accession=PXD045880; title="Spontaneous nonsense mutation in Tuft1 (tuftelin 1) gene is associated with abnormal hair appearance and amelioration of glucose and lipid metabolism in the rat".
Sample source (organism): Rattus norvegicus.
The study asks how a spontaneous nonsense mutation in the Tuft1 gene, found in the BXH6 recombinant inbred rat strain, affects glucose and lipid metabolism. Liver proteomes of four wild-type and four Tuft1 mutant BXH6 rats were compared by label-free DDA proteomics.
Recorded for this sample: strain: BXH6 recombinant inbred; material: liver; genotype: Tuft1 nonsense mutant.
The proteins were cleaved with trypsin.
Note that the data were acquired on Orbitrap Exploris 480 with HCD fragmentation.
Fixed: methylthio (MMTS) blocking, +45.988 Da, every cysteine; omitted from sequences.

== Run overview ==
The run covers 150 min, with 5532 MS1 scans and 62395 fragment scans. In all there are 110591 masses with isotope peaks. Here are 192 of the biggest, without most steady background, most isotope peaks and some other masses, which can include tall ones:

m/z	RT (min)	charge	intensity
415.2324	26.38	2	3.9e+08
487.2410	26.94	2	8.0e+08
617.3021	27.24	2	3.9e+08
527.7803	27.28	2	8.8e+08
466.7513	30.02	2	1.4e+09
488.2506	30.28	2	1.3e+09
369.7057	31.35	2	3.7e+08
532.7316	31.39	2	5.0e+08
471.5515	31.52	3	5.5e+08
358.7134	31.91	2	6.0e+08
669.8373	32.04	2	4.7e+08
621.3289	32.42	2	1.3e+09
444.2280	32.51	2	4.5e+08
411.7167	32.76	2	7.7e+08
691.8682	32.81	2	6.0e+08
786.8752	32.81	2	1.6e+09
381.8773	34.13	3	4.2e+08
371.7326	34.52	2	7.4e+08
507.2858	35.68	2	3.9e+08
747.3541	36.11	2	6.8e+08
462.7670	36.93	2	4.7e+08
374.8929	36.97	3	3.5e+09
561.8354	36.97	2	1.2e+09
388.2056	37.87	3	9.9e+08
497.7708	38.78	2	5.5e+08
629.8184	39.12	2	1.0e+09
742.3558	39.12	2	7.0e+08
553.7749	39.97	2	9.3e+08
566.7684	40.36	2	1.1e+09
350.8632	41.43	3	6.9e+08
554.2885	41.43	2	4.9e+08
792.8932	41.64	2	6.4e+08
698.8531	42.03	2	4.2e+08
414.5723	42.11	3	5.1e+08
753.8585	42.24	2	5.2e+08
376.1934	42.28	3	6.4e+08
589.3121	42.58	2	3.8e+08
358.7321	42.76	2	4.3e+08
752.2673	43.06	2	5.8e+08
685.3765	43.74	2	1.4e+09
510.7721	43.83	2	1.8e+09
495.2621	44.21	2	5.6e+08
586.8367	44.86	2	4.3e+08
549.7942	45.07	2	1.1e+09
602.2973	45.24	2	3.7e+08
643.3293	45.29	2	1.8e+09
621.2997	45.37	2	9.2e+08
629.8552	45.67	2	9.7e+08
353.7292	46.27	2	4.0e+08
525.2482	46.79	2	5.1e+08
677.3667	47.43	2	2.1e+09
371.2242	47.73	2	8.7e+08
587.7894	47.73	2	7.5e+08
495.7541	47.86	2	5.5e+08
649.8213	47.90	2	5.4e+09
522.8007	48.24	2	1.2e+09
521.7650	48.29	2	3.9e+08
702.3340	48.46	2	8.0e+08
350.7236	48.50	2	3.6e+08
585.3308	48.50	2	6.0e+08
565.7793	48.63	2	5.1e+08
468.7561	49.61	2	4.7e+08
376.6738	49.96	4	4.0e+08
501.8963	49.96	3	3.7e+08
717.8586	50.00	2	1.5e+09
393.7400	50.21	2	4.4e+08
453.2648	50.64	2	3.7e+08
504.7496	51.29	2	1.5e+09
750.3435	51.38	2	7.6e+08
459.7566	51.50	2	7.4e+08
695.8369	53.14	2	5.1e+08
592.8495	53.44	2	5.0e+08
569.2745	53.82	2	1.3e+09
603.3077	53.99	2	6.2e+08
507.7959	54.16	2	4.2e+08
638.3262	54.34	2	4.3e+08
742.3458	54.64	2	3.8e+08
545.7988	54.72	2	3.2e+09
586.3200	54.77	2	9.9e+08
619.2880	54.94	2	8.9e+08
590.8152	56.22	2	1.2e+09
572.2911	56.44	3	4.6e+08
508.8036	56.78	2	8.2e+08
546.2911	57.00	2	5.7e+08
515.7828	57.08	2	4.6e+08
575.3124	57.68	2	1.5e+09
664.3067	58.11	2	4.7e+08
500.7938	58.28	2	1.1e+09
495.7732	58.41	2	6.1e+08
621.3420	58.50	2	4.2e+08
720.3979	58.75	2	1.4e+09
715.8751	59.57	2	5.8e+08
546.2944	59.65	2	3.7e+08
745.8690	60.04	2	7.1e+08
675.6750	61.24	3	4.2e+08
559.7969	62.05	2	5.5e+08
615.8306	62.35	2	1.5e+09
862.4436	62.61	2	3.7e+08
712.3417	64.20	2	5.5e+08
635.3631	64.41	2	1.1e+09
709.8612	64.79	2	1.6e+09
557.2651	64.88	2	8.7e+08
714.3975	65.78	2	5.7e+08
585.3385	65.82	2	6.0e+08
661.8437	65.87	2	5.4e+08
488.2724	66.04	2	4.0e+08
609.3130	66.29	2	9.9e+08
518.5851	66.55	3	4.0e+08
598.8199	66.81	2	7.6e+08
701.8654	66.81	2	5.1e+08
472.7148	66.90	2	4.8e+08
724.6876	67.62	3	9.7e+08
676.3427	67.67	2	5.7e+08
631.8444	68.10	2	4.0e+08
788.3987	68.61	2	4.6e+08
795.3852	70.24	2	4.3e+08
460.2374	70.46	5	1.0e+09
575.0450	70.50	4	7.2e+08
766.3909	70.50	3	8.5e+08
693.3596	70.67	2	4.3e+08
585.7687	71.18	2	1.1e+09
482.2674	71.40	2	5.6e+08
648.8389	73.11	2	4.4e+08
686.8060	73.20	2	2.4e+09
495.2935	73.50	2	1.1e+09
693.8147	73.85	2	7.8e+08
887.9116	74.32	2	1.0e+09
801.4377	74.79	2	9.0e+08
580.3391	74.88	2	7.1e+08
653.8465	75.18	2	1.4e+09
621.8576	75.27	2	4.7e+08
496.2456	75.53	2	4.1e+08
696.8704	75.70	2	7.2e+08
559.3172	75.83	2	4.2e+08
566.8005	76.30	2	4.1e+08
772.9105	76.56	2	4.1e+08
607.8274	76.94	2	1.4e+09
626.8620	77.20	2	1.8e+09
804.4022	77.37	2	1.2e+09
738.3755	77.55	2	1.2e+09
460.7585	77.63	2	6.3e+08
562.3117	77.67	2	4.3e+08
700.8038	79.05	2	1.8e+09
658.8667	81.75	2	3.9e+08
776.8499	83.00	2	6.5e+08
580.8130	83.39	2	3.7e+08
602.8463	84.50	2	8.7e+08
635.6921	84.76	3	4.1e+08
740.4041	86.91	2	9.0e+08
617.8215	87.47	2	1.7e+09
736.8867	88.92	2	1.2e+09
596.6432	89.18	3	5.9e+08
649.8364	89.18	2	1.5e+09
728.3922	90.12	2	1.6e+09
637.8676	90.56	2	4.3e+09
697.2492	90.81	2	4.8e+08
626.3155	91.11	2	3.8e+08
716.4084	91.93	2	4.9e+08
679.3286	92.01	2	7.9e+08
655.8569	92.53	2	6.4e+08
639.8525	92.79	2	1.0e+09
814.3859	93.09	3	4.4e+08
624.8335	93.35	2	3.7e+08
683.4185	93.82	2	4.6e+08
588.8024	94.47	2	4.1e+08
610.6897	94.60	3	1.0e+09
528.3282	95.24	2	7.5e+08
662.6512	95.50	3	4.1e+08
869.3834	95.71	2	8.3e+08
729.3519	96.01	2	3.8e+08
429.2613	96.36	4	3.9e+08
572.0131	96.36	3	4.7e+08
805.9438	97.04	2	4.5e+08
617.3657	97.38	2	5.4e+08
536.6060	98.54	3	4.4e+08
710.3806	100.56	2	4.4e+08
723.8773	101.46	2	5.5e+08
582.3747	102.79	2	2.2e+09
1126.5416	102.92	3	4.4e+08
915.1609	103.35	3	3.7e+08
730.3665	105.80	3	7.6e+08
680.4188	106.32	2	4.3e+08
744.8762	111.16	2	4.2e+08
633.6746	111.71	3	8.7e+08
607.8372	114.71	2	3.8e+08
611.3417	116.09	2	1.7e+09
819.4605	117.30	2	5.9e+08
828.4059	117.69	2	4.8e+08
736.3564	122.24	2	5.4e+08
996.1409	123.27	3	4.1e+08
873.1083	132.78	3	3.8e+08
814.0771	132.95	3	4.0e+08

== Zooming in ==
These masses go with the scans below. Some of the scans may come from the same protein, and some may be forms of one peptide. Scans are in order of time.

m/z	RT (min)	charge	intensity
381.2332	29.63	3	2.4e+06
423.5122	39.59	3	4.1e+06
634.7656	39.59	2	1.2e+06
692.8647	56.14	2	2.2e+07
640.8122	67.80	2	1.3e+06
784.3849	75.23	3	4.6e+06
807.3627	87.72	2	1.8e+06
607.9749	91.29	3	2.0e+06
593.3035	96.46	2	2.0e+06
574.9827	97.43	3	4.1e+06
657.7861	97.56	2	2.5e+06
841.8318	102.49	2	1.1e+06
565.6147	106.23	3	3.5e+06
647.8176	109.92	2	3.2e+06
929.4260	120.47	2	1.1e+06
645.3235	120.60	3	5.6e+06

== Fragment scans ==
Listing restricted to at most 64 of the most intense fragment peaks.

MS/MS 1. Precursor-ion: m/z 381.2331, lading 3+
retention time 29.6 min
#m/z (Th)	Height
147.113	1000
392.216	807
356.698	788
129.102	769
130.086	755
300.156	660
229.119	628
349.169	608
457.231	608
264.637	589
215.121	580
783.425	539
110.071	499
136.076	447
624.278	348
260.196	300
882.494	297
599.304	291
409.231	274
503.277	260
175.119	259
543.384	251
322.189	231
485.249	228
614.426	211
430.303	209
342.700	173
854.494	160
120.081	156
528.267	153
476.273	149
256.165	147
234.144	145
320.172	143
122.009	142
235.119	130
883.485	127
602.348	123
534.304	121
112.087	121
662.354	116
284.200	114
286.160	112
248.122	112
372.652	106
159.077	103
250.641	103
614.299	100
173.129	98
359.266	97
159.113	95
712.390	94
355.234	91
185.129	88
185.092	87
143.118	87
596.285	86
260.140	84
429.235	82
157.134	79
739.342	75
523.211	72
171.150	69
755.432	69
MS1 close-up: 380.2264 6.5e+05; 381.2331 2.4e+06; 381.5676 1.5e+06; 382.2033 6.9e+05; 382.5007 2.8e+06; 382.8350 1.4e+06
Top candidate: RYHAALAVIK
Est. probability: 0.99
Source protein: Peroxisomal membrane protein 4 (Pxmp4, P59382)
Peaks accounted for: 147.113 = y1+, 260.196 = y2+, 359.266 = y3+, 430.303 = y4+, 543.384 = y5+, 614.426 = y6+, 320.172 = b2+, 457.231 = b3+, 229.119 = b3++, 528.267 = b4+, 264.637 = b4++, 599.304 = b5+, 300.156 = b5++, 712.390 = b6+, 356.698 = b6++, 783.425 = b7+, 392.216 = b7++, 882.494 = b8+, 129.102 = y1-H2O+, 130.086 = y1-NH3+, 429.235 = a3+, 755.432 = a7+, 854.494 = a8+, 157.134 = internal AL-CO, 185.129 = internal AL, 256.165 = internal AAL, 355.234 = internal ALAV, 110.071 = immonium H, 112.087 = immonium R-NH3, 136.076 = immonium Y

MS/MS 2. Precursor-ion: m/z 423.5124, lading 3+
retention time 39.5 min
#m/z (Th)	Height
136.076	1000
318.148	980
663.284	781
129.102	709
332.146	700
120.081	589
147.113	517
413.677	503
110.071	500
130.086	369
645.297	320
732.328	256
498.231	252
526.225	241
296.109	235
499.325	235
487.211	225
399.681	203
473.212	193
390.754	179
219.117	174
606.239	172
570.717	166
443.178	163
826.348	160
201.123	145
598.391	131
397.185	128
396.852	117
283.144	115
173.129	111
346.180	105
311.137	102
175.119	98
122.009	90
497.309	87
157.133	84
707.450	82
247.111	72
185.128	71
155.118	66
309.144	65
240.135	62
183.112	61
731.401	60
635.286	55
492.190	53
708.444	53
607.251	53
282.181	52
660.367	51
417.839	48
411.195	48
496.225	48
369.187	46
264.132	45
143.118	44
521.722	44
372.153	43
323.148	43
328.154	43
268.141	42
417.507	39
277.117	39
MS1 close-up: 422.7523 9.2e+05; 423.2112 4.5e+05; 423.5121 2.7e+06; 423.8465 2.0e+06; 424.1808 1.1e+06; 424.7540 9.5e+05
Top candidate: (pyro)-QREEHYFCK
Est. probability: 0.99
Source protein: ADP-ribose glycohydrolase MACROD1 (Macrod1, Q8K4G6)
Peaks accounted for: 147.113 = y1+, 296.109 = y2+, 443.178 = y3+, 606.239 = y4+, 372.153 = y5++, 268.141 = b2+, 397.185 = b3+, 526.225 = b4+, 663.284 = b5+, 332.146 = b5++, 826.348 = b6+, 413.677 = b6++, 487.211 = b7++, 129.102 = y1-H2O+, 130.086 = y1-NH3+, 492.190 = y7-H2O++, 369.187 = a3+, 498.231 = a4+, 635.286 = a5+, 417.507 = precursor-H2O+++, 417.839 = precursor-NH3+++, 283.144 = internal YF-CO, 311.137 = internal YF, 110.071 = immonium H, 120.081 = immonium F, 136.076 = immonium Y

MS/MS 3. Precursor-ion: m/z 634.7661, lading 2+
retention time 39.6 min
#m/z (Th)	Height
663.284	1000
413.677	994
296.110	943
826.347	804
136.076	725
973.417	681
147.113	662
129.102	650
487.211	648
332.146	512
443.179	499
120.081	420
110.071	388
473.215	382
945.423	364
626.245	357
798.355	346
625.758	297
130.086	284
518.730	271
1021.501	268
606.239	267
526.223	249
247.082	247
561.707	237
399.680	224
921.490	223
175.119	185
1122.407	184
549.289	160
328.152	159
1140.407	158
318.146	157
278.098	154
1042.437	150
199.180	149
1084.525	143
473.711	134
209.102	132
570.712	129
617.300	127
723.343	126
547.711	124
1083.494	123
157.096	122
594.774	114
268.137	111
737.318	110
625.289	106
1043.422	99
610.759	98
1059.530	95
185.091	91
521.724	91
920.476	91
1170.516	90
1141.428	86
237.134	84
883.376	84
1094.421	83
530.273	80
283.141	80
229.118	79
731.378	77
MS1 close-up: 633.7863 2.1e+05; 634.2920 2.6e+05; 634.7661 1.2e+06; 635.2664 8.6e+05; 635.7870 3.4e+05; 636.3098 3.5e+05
The same neutral mass as scan 2, in a different charge state and at about the same time. Shared peaks include scan 2's b5++, b6+, b6++, b7++, y1+, y2+, y3+ and y4+.
Top candidate: (pyro)-QREEHYFCK
Est. probability: 0.99
Source protein: ADP-ribose glycohydrolase MACROD1 (Macrod1, Q8K4G6)
Peaks accounted for: 147.113 = y1+, 296.110 = y2+, 443.179 = y3+, 606.239 = y4+, 268.137 = b2+, 526.223 = b4+, 663.284 = b5+, 332.146 = b5++, 826.347 = b6+, 413.677 = b6++, 973.417 = b7+, 487.211 = b7++, 1122.407 = b8+, 561.707 = b8++, 129.102 = y1-H2O+, 130.086 = y1-NH3+, 278.098 = y2-H2O+, 798.355 = a6+, 945.423 = a7+, 1094.421 = a8+, 625.758 = precursor-H2O++, 626.245 = precursor-NH3++, 110.071 = immonium H, 120.081 = immonium F, 136.076 = immonium Y

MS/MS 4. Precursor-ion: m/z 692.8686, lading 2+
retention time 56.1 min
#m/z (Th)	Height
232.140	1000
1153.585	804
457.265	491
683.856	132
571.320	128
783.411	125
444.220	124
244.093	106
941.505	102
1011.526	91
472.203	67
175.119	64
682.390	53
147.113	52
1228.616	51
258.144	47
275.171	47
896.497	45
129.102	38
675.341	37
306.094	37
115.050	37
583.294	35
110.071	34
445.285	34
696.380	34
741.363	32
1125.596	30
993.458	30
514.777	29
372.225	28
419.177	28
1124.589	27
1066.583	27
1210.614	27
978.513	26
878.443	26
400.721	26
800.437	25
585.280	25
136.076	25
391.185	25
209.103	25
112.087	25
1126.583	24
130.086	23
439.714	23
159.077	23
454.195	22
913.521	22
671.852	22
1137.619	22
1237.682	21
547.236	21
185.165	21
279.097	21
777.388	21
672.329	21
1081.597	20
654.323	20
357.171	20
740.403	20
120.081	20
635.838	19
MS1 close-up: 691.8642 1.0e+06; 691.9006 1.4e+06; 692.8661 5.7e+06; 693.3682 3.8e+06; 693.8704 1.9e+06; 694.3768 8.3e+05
Top candidate: GGELDISLRPDGR
Est. probability: 0.99
Source protein: Phenazine biosynthesis-like domain-containing protein (Pbld, Q68G31)
Peaks accounted for: 175.119 = y1+, 232.140 = y2+, 444.220 = y4+, 800.437 = y7+, 400.721 = y7++, 913.521 = y8+, 457.265 = y8++, 514.777 = y9++, 571.320 = y10++, 635.838 = y11++, 115.050 = b2+, 244.093 = b3+, 472.203 = b5+, 941.505 = b9+, 1153.585 = b11+, 1210.614 = b12+, 583.294 = y5-NH3+, 696.380 = y6-NH3+, 783.411 = y7-NH3+, 896.497 = y8-NH3+, 1011.526 = y9-NH3+, 454.195 = b5-H2O+, 1125.596 = a11+, 683.856 = precursor-H2O++, 112.087 = immonium R-NH3

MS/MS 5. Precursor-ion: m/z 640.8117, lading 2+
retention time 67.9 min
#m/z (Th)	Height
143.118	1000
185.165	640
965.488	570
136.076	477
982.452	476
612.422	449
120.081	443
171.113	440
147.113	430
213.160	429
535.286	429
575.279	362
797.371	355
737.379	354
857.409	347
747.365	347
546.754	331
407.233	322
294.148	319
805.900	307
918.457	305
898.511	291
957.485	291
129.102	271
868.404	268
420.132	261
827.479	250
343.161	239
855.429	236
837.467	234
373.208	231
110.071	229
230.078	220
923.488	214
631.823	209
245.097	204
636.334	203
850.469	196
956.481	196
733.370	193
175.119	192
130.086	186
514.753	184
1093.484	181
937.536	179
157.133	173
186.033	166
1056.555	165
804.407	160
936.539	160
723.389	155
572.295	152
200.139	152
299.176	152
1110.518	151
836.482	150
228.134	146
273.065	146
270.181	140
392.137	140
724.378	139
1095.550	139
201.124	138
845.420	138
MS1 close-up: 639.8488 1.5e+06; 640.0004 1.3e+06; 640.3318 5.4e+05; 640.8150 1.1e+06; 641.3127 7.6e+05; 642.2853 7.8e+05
Top candidate: AVQNACQILM(ox)K
Est. probability: 0.99
Source protein: Aldehyde oxidase 3 (Aox3, Q5QE80)
Peaks accounted for: 147.113 = y1+, 294.148 = y2+, 407.233 = y3+, 797.371 = y6+, 868.404 = y7+, 982.452 = y8+, 1110.518 = y9+, 171.113 = b2+, 299.176 = b3+, 129.102 = y1-H2O+, 130.086 = y1-NH3+, 733.370 = y6-CH4SO+, 804.407 = y7-CH4SO+, 918.457 = y8-CH4SO+, 1093.484 = y9-NH3+, 143.118 = a2+

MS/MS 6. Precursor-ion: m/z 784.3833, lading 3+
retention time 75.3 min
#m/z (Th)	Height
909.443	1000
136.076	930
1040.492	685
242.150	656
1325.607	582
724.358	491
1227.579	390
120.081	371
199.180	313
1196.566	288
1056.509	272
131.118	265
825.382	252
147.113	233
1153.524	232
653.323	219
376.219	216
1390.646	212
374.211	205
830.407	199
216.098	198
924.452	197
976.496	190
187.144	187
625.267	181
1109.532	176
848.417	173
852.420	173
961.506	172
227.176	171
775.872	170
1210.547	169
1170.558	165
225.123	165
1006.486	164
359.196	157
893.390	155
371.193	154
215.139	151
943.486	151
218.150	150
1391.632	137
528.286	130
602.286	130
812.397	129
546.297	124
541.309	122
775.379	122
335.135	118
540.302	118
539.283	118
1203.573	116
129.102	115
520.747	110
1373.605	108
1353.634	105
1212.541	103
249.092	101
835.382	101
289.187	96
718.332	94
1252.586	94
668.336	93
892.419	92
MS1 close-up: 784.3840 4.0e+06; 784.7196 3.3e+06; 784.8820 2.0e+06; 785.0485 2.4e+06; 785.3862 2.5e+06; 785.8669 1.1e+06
Top candidate: IIM(ox)TASASGIYGNFGQANYSAAK
Est. probability: 0.99
Source protein: Peroxisomal multifunctional enzyme type 2 (Hsd17b4, P97852)
Peaks accounted for: 147.113 = y1+, 218.150 = y2+, 289.187 = y3+, 376.219 = y4+, 539.283 = y5+, 653.323 = y6+, 724.358 = y7+, 852.420 = y8+, 909.443 = y9+, 1056.509 = y10+, 1170.558 = y11+, 1227.579 = y12+, 1390.646 = y13+, 227.176 = b2+, 374.211 = b3+, 546.297 = b5+, 848.417 = b9+, 961.506 = b10+, 129.102 = y1-H2O+, 359.196 = y4-NH3+, 892.419 = y9-NH3+, 1153.524 = y11-NH3+, 1210.547 = y12-NH3+, 1373.605 = y13-NH3+, 528.286 = b5-H2O+, 830.407 = b9-H2O+, 943.486 = b10-H2O+, 199.180 = a2+, 216.098 = internal ASG, 249.092 = internal M(ox)T, 335.135 = internal YGN, 120.081 = immonium F, 136.076 = immonium Y

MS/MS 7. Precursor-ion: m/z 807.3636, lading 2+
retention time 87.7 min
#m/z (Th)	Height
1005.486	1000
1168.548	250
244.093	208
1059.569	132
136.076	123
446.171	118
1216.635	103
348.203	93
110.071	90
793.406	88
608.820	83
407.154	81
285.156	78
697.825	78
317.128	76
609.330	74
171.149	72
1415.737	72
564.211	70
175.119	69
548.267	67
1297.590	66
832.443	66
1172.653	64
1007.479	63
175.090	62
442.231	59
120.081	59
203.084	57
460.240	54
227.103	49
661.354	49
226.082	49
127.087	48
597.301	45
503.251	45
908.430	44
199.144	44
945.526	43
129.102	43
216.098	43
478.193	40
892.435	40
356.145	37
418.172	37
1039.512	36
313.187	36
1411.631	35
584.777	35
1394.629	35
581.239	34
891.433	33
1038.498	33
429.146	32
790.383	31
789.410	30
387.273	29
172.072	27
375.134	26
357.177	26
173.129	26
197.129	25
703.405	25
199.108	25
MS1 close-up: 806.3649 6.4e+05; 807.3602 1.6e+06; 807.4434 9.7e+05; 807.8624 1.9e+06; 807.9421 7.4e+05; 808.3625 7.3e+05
Top candidate: AMNEYPDSCAVLVR
Est. probability: 0.99
Source protein: Methylthioribulose-1-phosphate dehydratase (Apip, D3ZUI1)
Peaks accounted for: 175.119 = y1+, 387.273 = y3+, 793.406 = y7+, 908.430 = y8+, 1005.486 = y9+, 503.251 = y9++, 1168.548 = y10+, 584.777 = y10++, 1297.590 = y11+, 1411.631 = y12+, 203.084 = b2+, 317.128 = b3+, 446.171 = b4+, 429.146 = b4-NH3+, 175.090 = a2+, 418.172 = a4+, 216.098 = internal NE-CO, 226.082 = internal NE-H2O, 244.093 = internal NE, 375.134 = internal MNE, 407.154 = internal NEY, 136.076 = immonium Y

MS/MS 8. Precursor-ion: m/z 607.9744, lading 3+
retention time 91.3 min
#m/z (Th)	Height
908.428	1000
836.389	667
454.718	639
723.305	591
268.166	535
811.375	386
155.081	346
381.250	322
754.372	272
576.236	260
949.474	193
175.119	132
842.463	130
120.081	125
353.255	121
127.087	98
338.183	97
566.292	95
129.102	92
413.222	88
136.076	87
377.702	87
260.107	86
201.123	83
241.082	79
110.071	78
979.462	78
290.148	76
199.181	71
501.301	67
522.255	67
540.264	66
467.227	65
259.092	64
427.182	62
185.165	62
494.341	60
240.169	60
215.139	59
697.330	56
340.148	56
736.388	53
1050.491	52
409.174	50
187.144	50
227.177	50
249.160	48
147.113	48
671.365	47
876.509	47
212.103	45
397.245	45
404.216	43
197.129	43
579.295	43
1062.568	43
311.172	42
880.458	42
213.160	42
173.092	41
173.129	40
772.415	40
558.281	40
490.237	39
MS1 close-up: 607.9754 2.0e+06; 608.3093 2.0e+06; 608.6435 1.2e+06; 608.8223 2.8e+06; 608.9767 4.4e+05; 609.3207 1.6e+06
Top candidate: EEVSLLTAAPGGMVEYR
Est. probability: 0.99
Source protein: Aldehyde oxidase 3 (Aox3, Q5QE80)
Peaks accounted for: 175.119 = y1+, 338.183 = y2+, 467.227 = y3+, 566.292 = y4+, 697.330 = y5+, 811.375 = y7+, 908.428 = y8+, 454.718 = y8++, 979.462 = y9+, 490.237 = y9++, 1050.491 = y10+, 259.092 = b2+, 558.281 = b5+, 671.365 = b6+, 772.415 = b7+, 241.082 = b2-H2O+, 340.148 = b3-H2O+, 427.182 = b4-H2O+, 540.264 = b5-H2O+, 212.103 = internal PGG, 136.076 = immonium Y

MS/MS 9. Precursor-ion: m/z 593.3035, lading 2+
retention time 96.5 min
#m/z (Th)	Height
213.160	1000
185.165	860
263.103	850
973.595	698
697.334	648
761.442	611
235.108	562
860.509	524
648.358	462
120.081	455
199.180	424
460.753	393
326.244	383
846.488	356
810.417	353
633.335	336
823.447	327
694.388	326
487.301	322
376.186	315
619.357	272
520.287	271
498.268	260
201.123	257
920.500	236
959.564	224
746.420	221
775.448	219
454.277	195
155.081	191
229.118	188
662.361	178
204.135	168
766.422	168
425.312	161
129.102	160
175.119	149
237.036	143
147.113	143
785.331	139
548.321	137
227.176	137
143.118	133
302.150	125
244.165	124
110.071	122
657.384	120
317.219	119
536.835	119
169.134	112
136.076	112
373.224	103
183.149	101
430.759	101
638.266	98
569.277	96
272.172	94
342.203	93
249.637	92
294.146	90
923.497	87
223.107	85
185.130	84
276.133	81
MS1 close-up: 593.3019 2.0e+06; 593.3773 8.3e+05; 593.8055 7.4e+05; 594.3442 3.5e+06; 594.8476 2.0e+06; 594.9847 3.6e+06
Top candidate: DFLLGAFQM(ox)K
Est. probability: 0.99
Source protein: Bifunctional epoxide hydrolase 2 (Ephx2, P80299)
Peaks accounted for: 147.113 = y1+, 294.146 = y2+, 569.277 = y4+, 697.334 = y6+, 810.417 = y7+, 923.497 = y8+, 263.103 = b2+, 376.186 = b3+, 129.102 = y1-H2O+, 633.335 = y6-CH4SO+, 746.420 = y7-CH4SO+, 235.108 = a2+, 276.133 = internal GAF, 120.081 = immonium F

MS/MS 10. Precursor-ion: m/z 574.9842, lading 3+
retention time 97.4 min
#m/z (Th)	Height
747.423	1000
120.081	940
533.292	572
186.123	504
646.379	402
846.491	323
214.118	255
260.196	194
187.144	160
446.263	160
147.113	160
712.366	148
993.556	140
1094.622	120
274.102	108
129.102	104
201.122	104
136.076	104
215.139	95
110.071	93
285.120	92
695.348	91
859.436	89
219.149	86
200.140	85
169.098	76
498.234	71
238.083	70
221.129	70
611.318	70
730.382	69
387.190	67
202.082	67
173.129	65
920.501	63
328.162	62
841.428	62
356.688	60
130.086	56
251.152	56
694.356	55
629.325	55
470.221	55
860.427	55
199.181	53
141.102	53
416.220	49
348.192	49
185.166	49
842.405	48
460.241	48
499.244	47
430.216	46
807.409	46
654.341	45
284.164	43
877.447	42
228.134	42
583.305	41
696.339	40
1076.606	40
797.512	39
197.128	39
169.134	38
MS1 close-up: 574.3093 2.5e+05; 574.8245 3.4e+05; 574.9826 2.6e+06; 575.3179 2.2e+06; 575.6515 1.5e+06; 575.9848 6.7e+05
Top candidate: NVNSTLTFVTLSGELK
Est. probability: 0.99
Source protein: Phenazine biosynthesis-like domain-containing protein (Pbld, Q68G31)
Peaks accounted for: 147.113 = y1+, 260.196 = y2+, 446.263 = y4+, 533.292 = y5+, 646.379 = y6+, 747.423 = y7+, 846.491 = y8+, 993.556 = y9+, 1094.622 = y10+, 214.118 = b2+, 328.162 = b3+, 629.325 = b6+, 730.382 = b7+, 877.447 = b8+, 129.102 = y1-H2O+, 130.086 = y1-NH3+, 1076.606 = y10-H2O+, 498.234 = b5-H2O+, 611.318 = b6-H2O+, 712.366 = b7-H2O+, 859.436 = b8-H2O+, 860.427 = b8-NH3+, 186.123 = a2+, 173.129 = internal VT-CO, 187.144 = internal TL-CO, 197.128 = internal TL-H2O, 201.122 = internal VT, 202.082 = internal NS, 215.139 = internal TL, 274.102 = internal SGE, 348.192 = internal TFV, 387.190 = internal LSGE, 120.081 = immonium F

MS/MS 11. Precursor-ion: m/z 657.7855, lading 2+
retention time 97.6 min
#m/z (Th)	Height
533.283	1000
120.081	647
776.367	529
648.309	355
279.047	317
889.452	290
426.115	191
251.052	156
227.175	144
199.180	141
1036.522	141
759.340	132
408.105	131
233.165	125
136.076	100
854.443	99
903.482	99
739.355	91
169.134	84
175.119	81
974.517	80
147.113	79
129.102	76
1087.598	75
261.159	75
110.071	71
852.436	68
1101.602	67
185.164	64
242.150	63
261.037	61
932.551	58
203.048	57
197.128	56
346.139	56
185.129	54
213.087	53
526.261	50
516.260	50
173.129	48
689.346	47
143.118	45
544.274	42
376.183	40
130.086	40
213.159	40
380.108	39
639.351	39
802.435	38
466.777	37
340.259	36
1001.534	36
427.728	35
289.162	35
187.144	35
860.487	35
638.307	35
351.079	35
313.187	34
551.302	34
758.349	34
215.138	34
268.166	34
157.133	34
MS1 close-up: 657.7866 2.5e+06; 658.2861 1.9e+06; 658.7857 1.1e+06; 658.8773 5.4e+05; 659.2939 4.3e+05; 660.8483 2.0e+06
Top candidate: ECFLQDPFNR
Est. probability: 0.99
Source protein: Mitochondrial intermediate peptidase (Mipep, Q01992)
Peaks accounted for: 175.119 = y1+, 289.162 = y2+, 533.283 = y4+, 648.309 = y5+, 776.367 = y6+, 889.452 = y7+, 1036.522 = y8+, 279.047 = b2+, 426.115 = b3+, 516.260 = y4-NH3+, 759.340 = y6-NH3+, 261.037 = b2-H2O+, 408.105 = b3-H2O+, 251.052 = a2+, 213.087 = internal DP, 233.165 = internal FL-CO, 242.150 = internal LQ, 261.159 = internal FL, 120.081 = immonium F

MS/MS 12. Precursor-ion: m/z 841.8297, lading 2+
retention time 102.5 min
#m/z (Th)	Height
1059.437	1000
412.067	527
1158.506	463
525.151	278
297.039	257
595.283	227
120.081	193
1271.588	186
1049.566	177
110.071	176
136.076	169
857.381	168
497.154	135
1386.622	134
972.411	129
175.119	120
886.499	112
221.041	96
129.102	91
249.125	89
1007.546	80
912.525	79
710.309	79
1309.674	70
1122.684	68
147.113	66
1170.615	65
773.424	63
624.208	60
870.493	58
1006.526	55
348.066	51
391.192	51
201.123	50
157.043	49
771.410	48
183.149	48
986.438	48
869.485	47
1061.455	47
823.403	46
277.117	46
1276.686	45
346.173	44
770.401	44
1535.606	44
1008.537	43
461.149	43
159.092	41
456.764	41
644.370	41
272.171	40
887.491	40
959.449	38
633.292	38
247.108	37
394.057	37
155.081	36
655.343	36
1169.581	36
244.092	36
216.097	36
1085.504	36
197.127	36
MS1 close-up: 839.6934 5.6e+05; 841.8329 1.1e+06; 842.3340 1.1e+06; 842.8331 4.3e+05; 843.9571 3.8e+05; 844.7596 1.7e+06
Top candidate: M(ox)CDLVSDFDGFSER
Est. probability: 0.99
Source protein: Adenylosuccinate synthetase isozyme 2 (Adss2, A6JGD7)
Peaks accounted for: 175.119 = y1+, 391.192 = y3+, 595.283 = y5+, 710.309 = y6+, 857.381 = y7+, 972.411 = y8+, 1059.437 = y9+, 1158.506 = y10+, 1271.588 = y11+, 1386.622 = y12+, 1535.606 = y13+, 297.039 = b2+, 412.067 = b3+, 525.151 = b4+, 348.066 = b3-CH4SO+, 394.057 = b3-H2O+, 461.149 = b4-CH4SO+, 497.154 = a4+, 120.081 = immonium F

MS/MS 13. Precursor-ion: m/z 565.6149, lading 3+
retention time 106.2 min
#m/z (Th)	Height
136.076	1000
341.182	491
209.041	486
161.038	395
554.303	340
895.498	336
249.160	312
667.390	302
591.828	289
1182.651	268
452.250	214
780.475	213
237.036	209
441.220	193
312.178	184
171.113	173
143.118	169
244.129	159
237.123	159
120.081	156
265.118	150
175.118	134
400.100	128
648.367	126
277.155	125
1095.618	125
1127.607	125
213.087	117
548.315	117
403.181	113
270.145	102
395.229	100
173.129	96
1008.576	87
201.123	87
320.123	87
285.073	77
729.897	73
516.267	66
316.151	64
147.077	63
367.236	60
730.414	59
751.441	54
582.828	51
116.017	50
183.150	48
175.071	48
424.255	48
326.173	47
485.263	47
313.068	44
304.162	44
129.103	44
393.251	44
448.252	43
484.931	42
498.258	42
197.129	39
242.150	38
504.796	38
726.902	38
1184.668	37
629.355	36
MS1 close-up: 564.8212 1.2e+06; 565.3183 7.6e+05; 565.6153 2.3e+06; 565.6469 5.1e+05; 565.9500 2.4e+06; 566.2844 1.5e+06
Top candidate: SCYLSSLDLLLEHR
Est. probability: 0.99
Source protein: ADP-ribose glycohydrolase MACROD1 (Macrod1, Q8K4G6)
Peaks accounted for: 175.118 = y1+, 312.178 = y2+, 441.220 = y3+, 554.303 = y4+, 667.390 = y5+, 780.475 = y6+, 895.498 = y7+, 448.252 = y7++, 1008.576 = y8+, 504.796 = y8++, 1095.618 = y9+, 548.315 = y9++, 1182.651 = y10+, 591.828 = y10++, 648.367 = y11++, 729.897 = y12++, 237.036 = b2+, 400.100 = b3+, 582.828 = y10-H2O++, 209.041 = a2+, 147.077 = internal SS-CO, 173.129 = internal LS-CO, 175.071 = internal SS, 201.123 = internal LS, 249.160 = internal YL-CO, 277.155 = internal YL, 285.073 = internal CY-CO, 313.068 = internal CY, 316.151 = internal SLD, 403.181 = internal SSLD, 136.076 = immonium Y

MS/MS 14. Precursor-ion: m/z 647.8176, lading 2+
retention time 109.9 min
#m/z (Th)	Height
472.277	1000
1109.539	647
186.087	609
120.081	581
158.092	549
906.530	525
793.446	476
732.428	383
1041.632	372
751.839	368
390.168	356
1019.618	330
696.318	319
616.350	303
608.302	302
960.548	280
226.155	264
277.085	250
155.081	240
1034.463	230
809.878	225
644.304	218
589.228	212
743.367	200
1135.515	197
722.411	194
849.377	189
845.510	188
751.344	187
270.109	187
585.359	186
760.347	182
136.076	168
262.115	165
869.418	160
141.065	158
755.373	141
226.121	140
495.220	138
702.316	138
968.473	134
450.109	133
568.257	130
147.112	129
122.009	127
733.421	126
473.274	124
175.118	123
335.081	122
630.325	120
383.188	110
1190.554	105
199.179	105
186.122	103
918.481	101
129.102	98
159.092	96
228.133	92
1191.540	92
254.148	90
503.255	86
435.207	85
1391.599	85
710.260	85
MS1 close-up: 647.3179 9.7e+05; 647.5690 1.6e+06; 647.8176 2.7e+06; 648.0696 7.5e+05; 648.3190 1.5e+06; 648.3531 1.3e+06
Top candidate: NACDLFIPLDK
Est. probability: 0.99
Source protein: Peroxisomal biogenesis factor 11 beta (Pex11b, Q4KM24)
Peaks accounted for: 147.112 = y1+, 472.277 = y4+, 585.359 = y5+, 732.428 = y6+, 845.510 = y7+, 960.548 = y8+, 1109.539 = y9+, 186.087 = b2+, 335.081 = b3+, 450.109 = b4+, 710.260 = b6+, 129.102 = y1-H2O+, 158.092 = a2+, 120.081 = immonium F
Likely interfering peptide: M(ox)ELLAYLLGEK, charge 2, m/z 648.35; its peaks: 277.085 = b2+, 390.168 = b3+, 503.255 = b4+, 793.446 = y7+, 906.530 = y8+

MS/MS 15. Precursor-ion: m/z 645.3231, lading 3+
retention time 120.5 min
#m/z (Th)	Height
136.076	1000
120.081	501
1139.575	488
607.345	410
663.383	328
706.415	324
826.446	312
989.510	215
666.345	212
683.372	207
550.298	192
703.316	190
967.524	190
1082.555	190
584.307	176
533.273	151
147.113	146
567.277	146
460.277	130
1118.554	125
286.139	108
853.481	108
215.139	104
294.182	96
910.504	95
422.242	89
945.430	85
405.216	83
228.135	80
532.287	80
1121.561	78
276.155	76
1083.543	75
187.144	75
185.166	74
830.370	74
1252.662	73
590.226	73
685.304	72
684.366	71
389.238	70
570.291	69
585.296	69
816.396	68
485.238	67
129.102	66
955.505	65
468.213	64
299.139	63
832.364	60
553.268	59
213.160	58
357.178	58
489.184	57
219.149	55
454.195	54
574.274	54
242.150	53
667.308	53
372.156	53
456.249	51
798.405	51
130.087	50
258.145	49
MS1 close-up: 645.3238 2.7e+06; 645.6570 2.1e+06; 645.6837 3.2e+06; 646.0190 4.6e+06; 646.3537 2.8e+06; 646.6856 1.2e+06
Top candidate: ITTEEEIEYYIQQFK
Est. probability: 0.99
Source protein: Bifunctional epoxide hydrolase 2 (Ephx2, P80299)
Peaks accounted for: 147.113 = y1+, 294.182 = y2+, 422.242 = y3+, 550.298 = y4+, 663.383 = y5+, 826.446 = y6+, 989.510 = y7+, 1118.554 = y8+, 215.139 = b2+, 574.274 = b5+, 703.316 = b6+, 816.396 = b7+, 129.102 = y1-H2O+, 130.087 = y1-NH3+, 405.216 = y3-NH3+, 532.287 = y4-H2O+, 533.273 = y4-NH3+, 685.304 = b6-H2O+, 187.144 = a2+, 242.150 = internal IQ, 489.184 = internal TEEE, 120.081 = immonium F, 136.076 = immonium Y

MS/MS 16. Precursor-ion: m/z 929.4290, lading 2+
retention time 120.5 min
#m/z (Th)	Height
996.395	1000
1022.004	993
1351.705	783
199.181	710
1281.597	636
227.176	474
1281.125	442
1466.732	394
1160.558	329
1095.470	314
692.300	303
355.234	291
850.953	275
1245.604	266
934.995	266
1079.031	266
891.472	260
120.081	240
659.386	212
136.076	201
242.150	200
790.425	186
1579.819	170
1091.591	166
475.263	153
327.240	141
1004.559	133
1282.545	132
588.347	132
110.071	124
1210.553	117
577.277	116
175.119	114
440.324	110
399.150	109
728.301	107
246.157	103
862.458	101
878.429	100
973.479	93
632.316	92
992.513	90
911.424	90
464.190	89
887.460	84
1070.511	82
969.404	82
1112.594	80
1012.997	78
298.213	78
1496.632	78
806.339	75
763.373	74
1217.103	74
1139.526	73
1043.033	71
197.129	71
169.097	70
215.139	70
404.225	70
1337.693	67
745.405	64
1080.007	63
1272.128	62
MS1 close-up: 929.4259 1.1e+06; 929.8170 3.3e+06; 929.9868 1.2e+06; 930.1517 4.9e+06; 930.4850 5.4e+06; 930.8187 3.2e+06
Top candidate: ITFSQWVPLMDESCR
Est. probability: 0.90
Source protein: Bifunctional epoxide hydrolase 2 (Ephx2, P80299)
Peaks accounted for: 175.119 = y1+, 996.395 = y8+, 1095.470 = y9+, 1496.632 = y12+, 215.139 = b2+, 763.373 = b6+, 197.129 = b2-H2O+, 120.081 = immonium F

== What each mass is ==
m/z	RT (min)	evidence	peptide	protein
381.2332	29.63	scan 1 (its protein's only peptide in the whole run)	RYHAALAVIK	Pxmp4 (rests on one peptide)
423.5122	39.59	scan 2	(pyro)-QREEHYFCK	Macrod1
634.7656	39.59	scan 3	(pyro)-QREEHYFCK	Macrod1
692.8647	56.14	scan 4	GGELDISLRPDGR	Pbld
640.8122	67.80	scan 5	AVQNACQILM(ox)K	Aox3
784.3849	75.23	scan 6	IIM(ox)TASASGIYGNFGQANYSAAK	Hsd17b4
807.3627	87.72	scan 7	AMNEYPDSCAVLVR	Apip
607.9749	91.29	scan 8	EEVSLLTAAPGGMVEYR	Aox3
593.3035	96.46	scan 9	DFLLGAFQM(ox)K	Ephx2
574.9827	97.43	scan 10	NVNSTLTFVTLSGELK	Pbld
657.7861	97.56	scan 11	ECFLQDPFNR	Mipep
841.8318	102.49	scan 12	M(ox)CDLVSDFDGFSER	Adss2
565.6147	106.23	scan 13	SCYLSSLDLLLEHR	Macrod1
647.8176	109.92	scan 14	NACDLFIPLDK	Pex11b
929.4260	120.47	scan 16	ITFSQWVPLMDESCR	Ephx2
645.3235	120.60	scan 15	ITTEEEIEYYIQQFK	Ephx2

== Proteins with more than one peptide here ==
- Scans 2, 3 and 13: 2 peptides of ADP-ribose glycohydrolase MACROD1 (Macrod1, Q8K4G6). These scans cover residues 42-50 and 178-191 of its 258 residues.
- Scans 4 and 10: 2 peptides of Phenazine biosynthesis-like domain-containing protein (Pbld, Q68G31). These scans cover residues 96-111 and 259-271 of its 288 residues.
- Scans 5 and 8: 2 peptides of Aldehyde oxidase 3 (Aox3, Q5QE80). These scans cover residues 498-514 and 1093-1103 of its 1334 residues.
- Scans 9, 15 and 16: 3 peptides of Bifunctional epoxide hydrolase 2 (Ephx2, P80299). These scans cover residues 35-44, 58-72 and 440-454 of its 554 residues.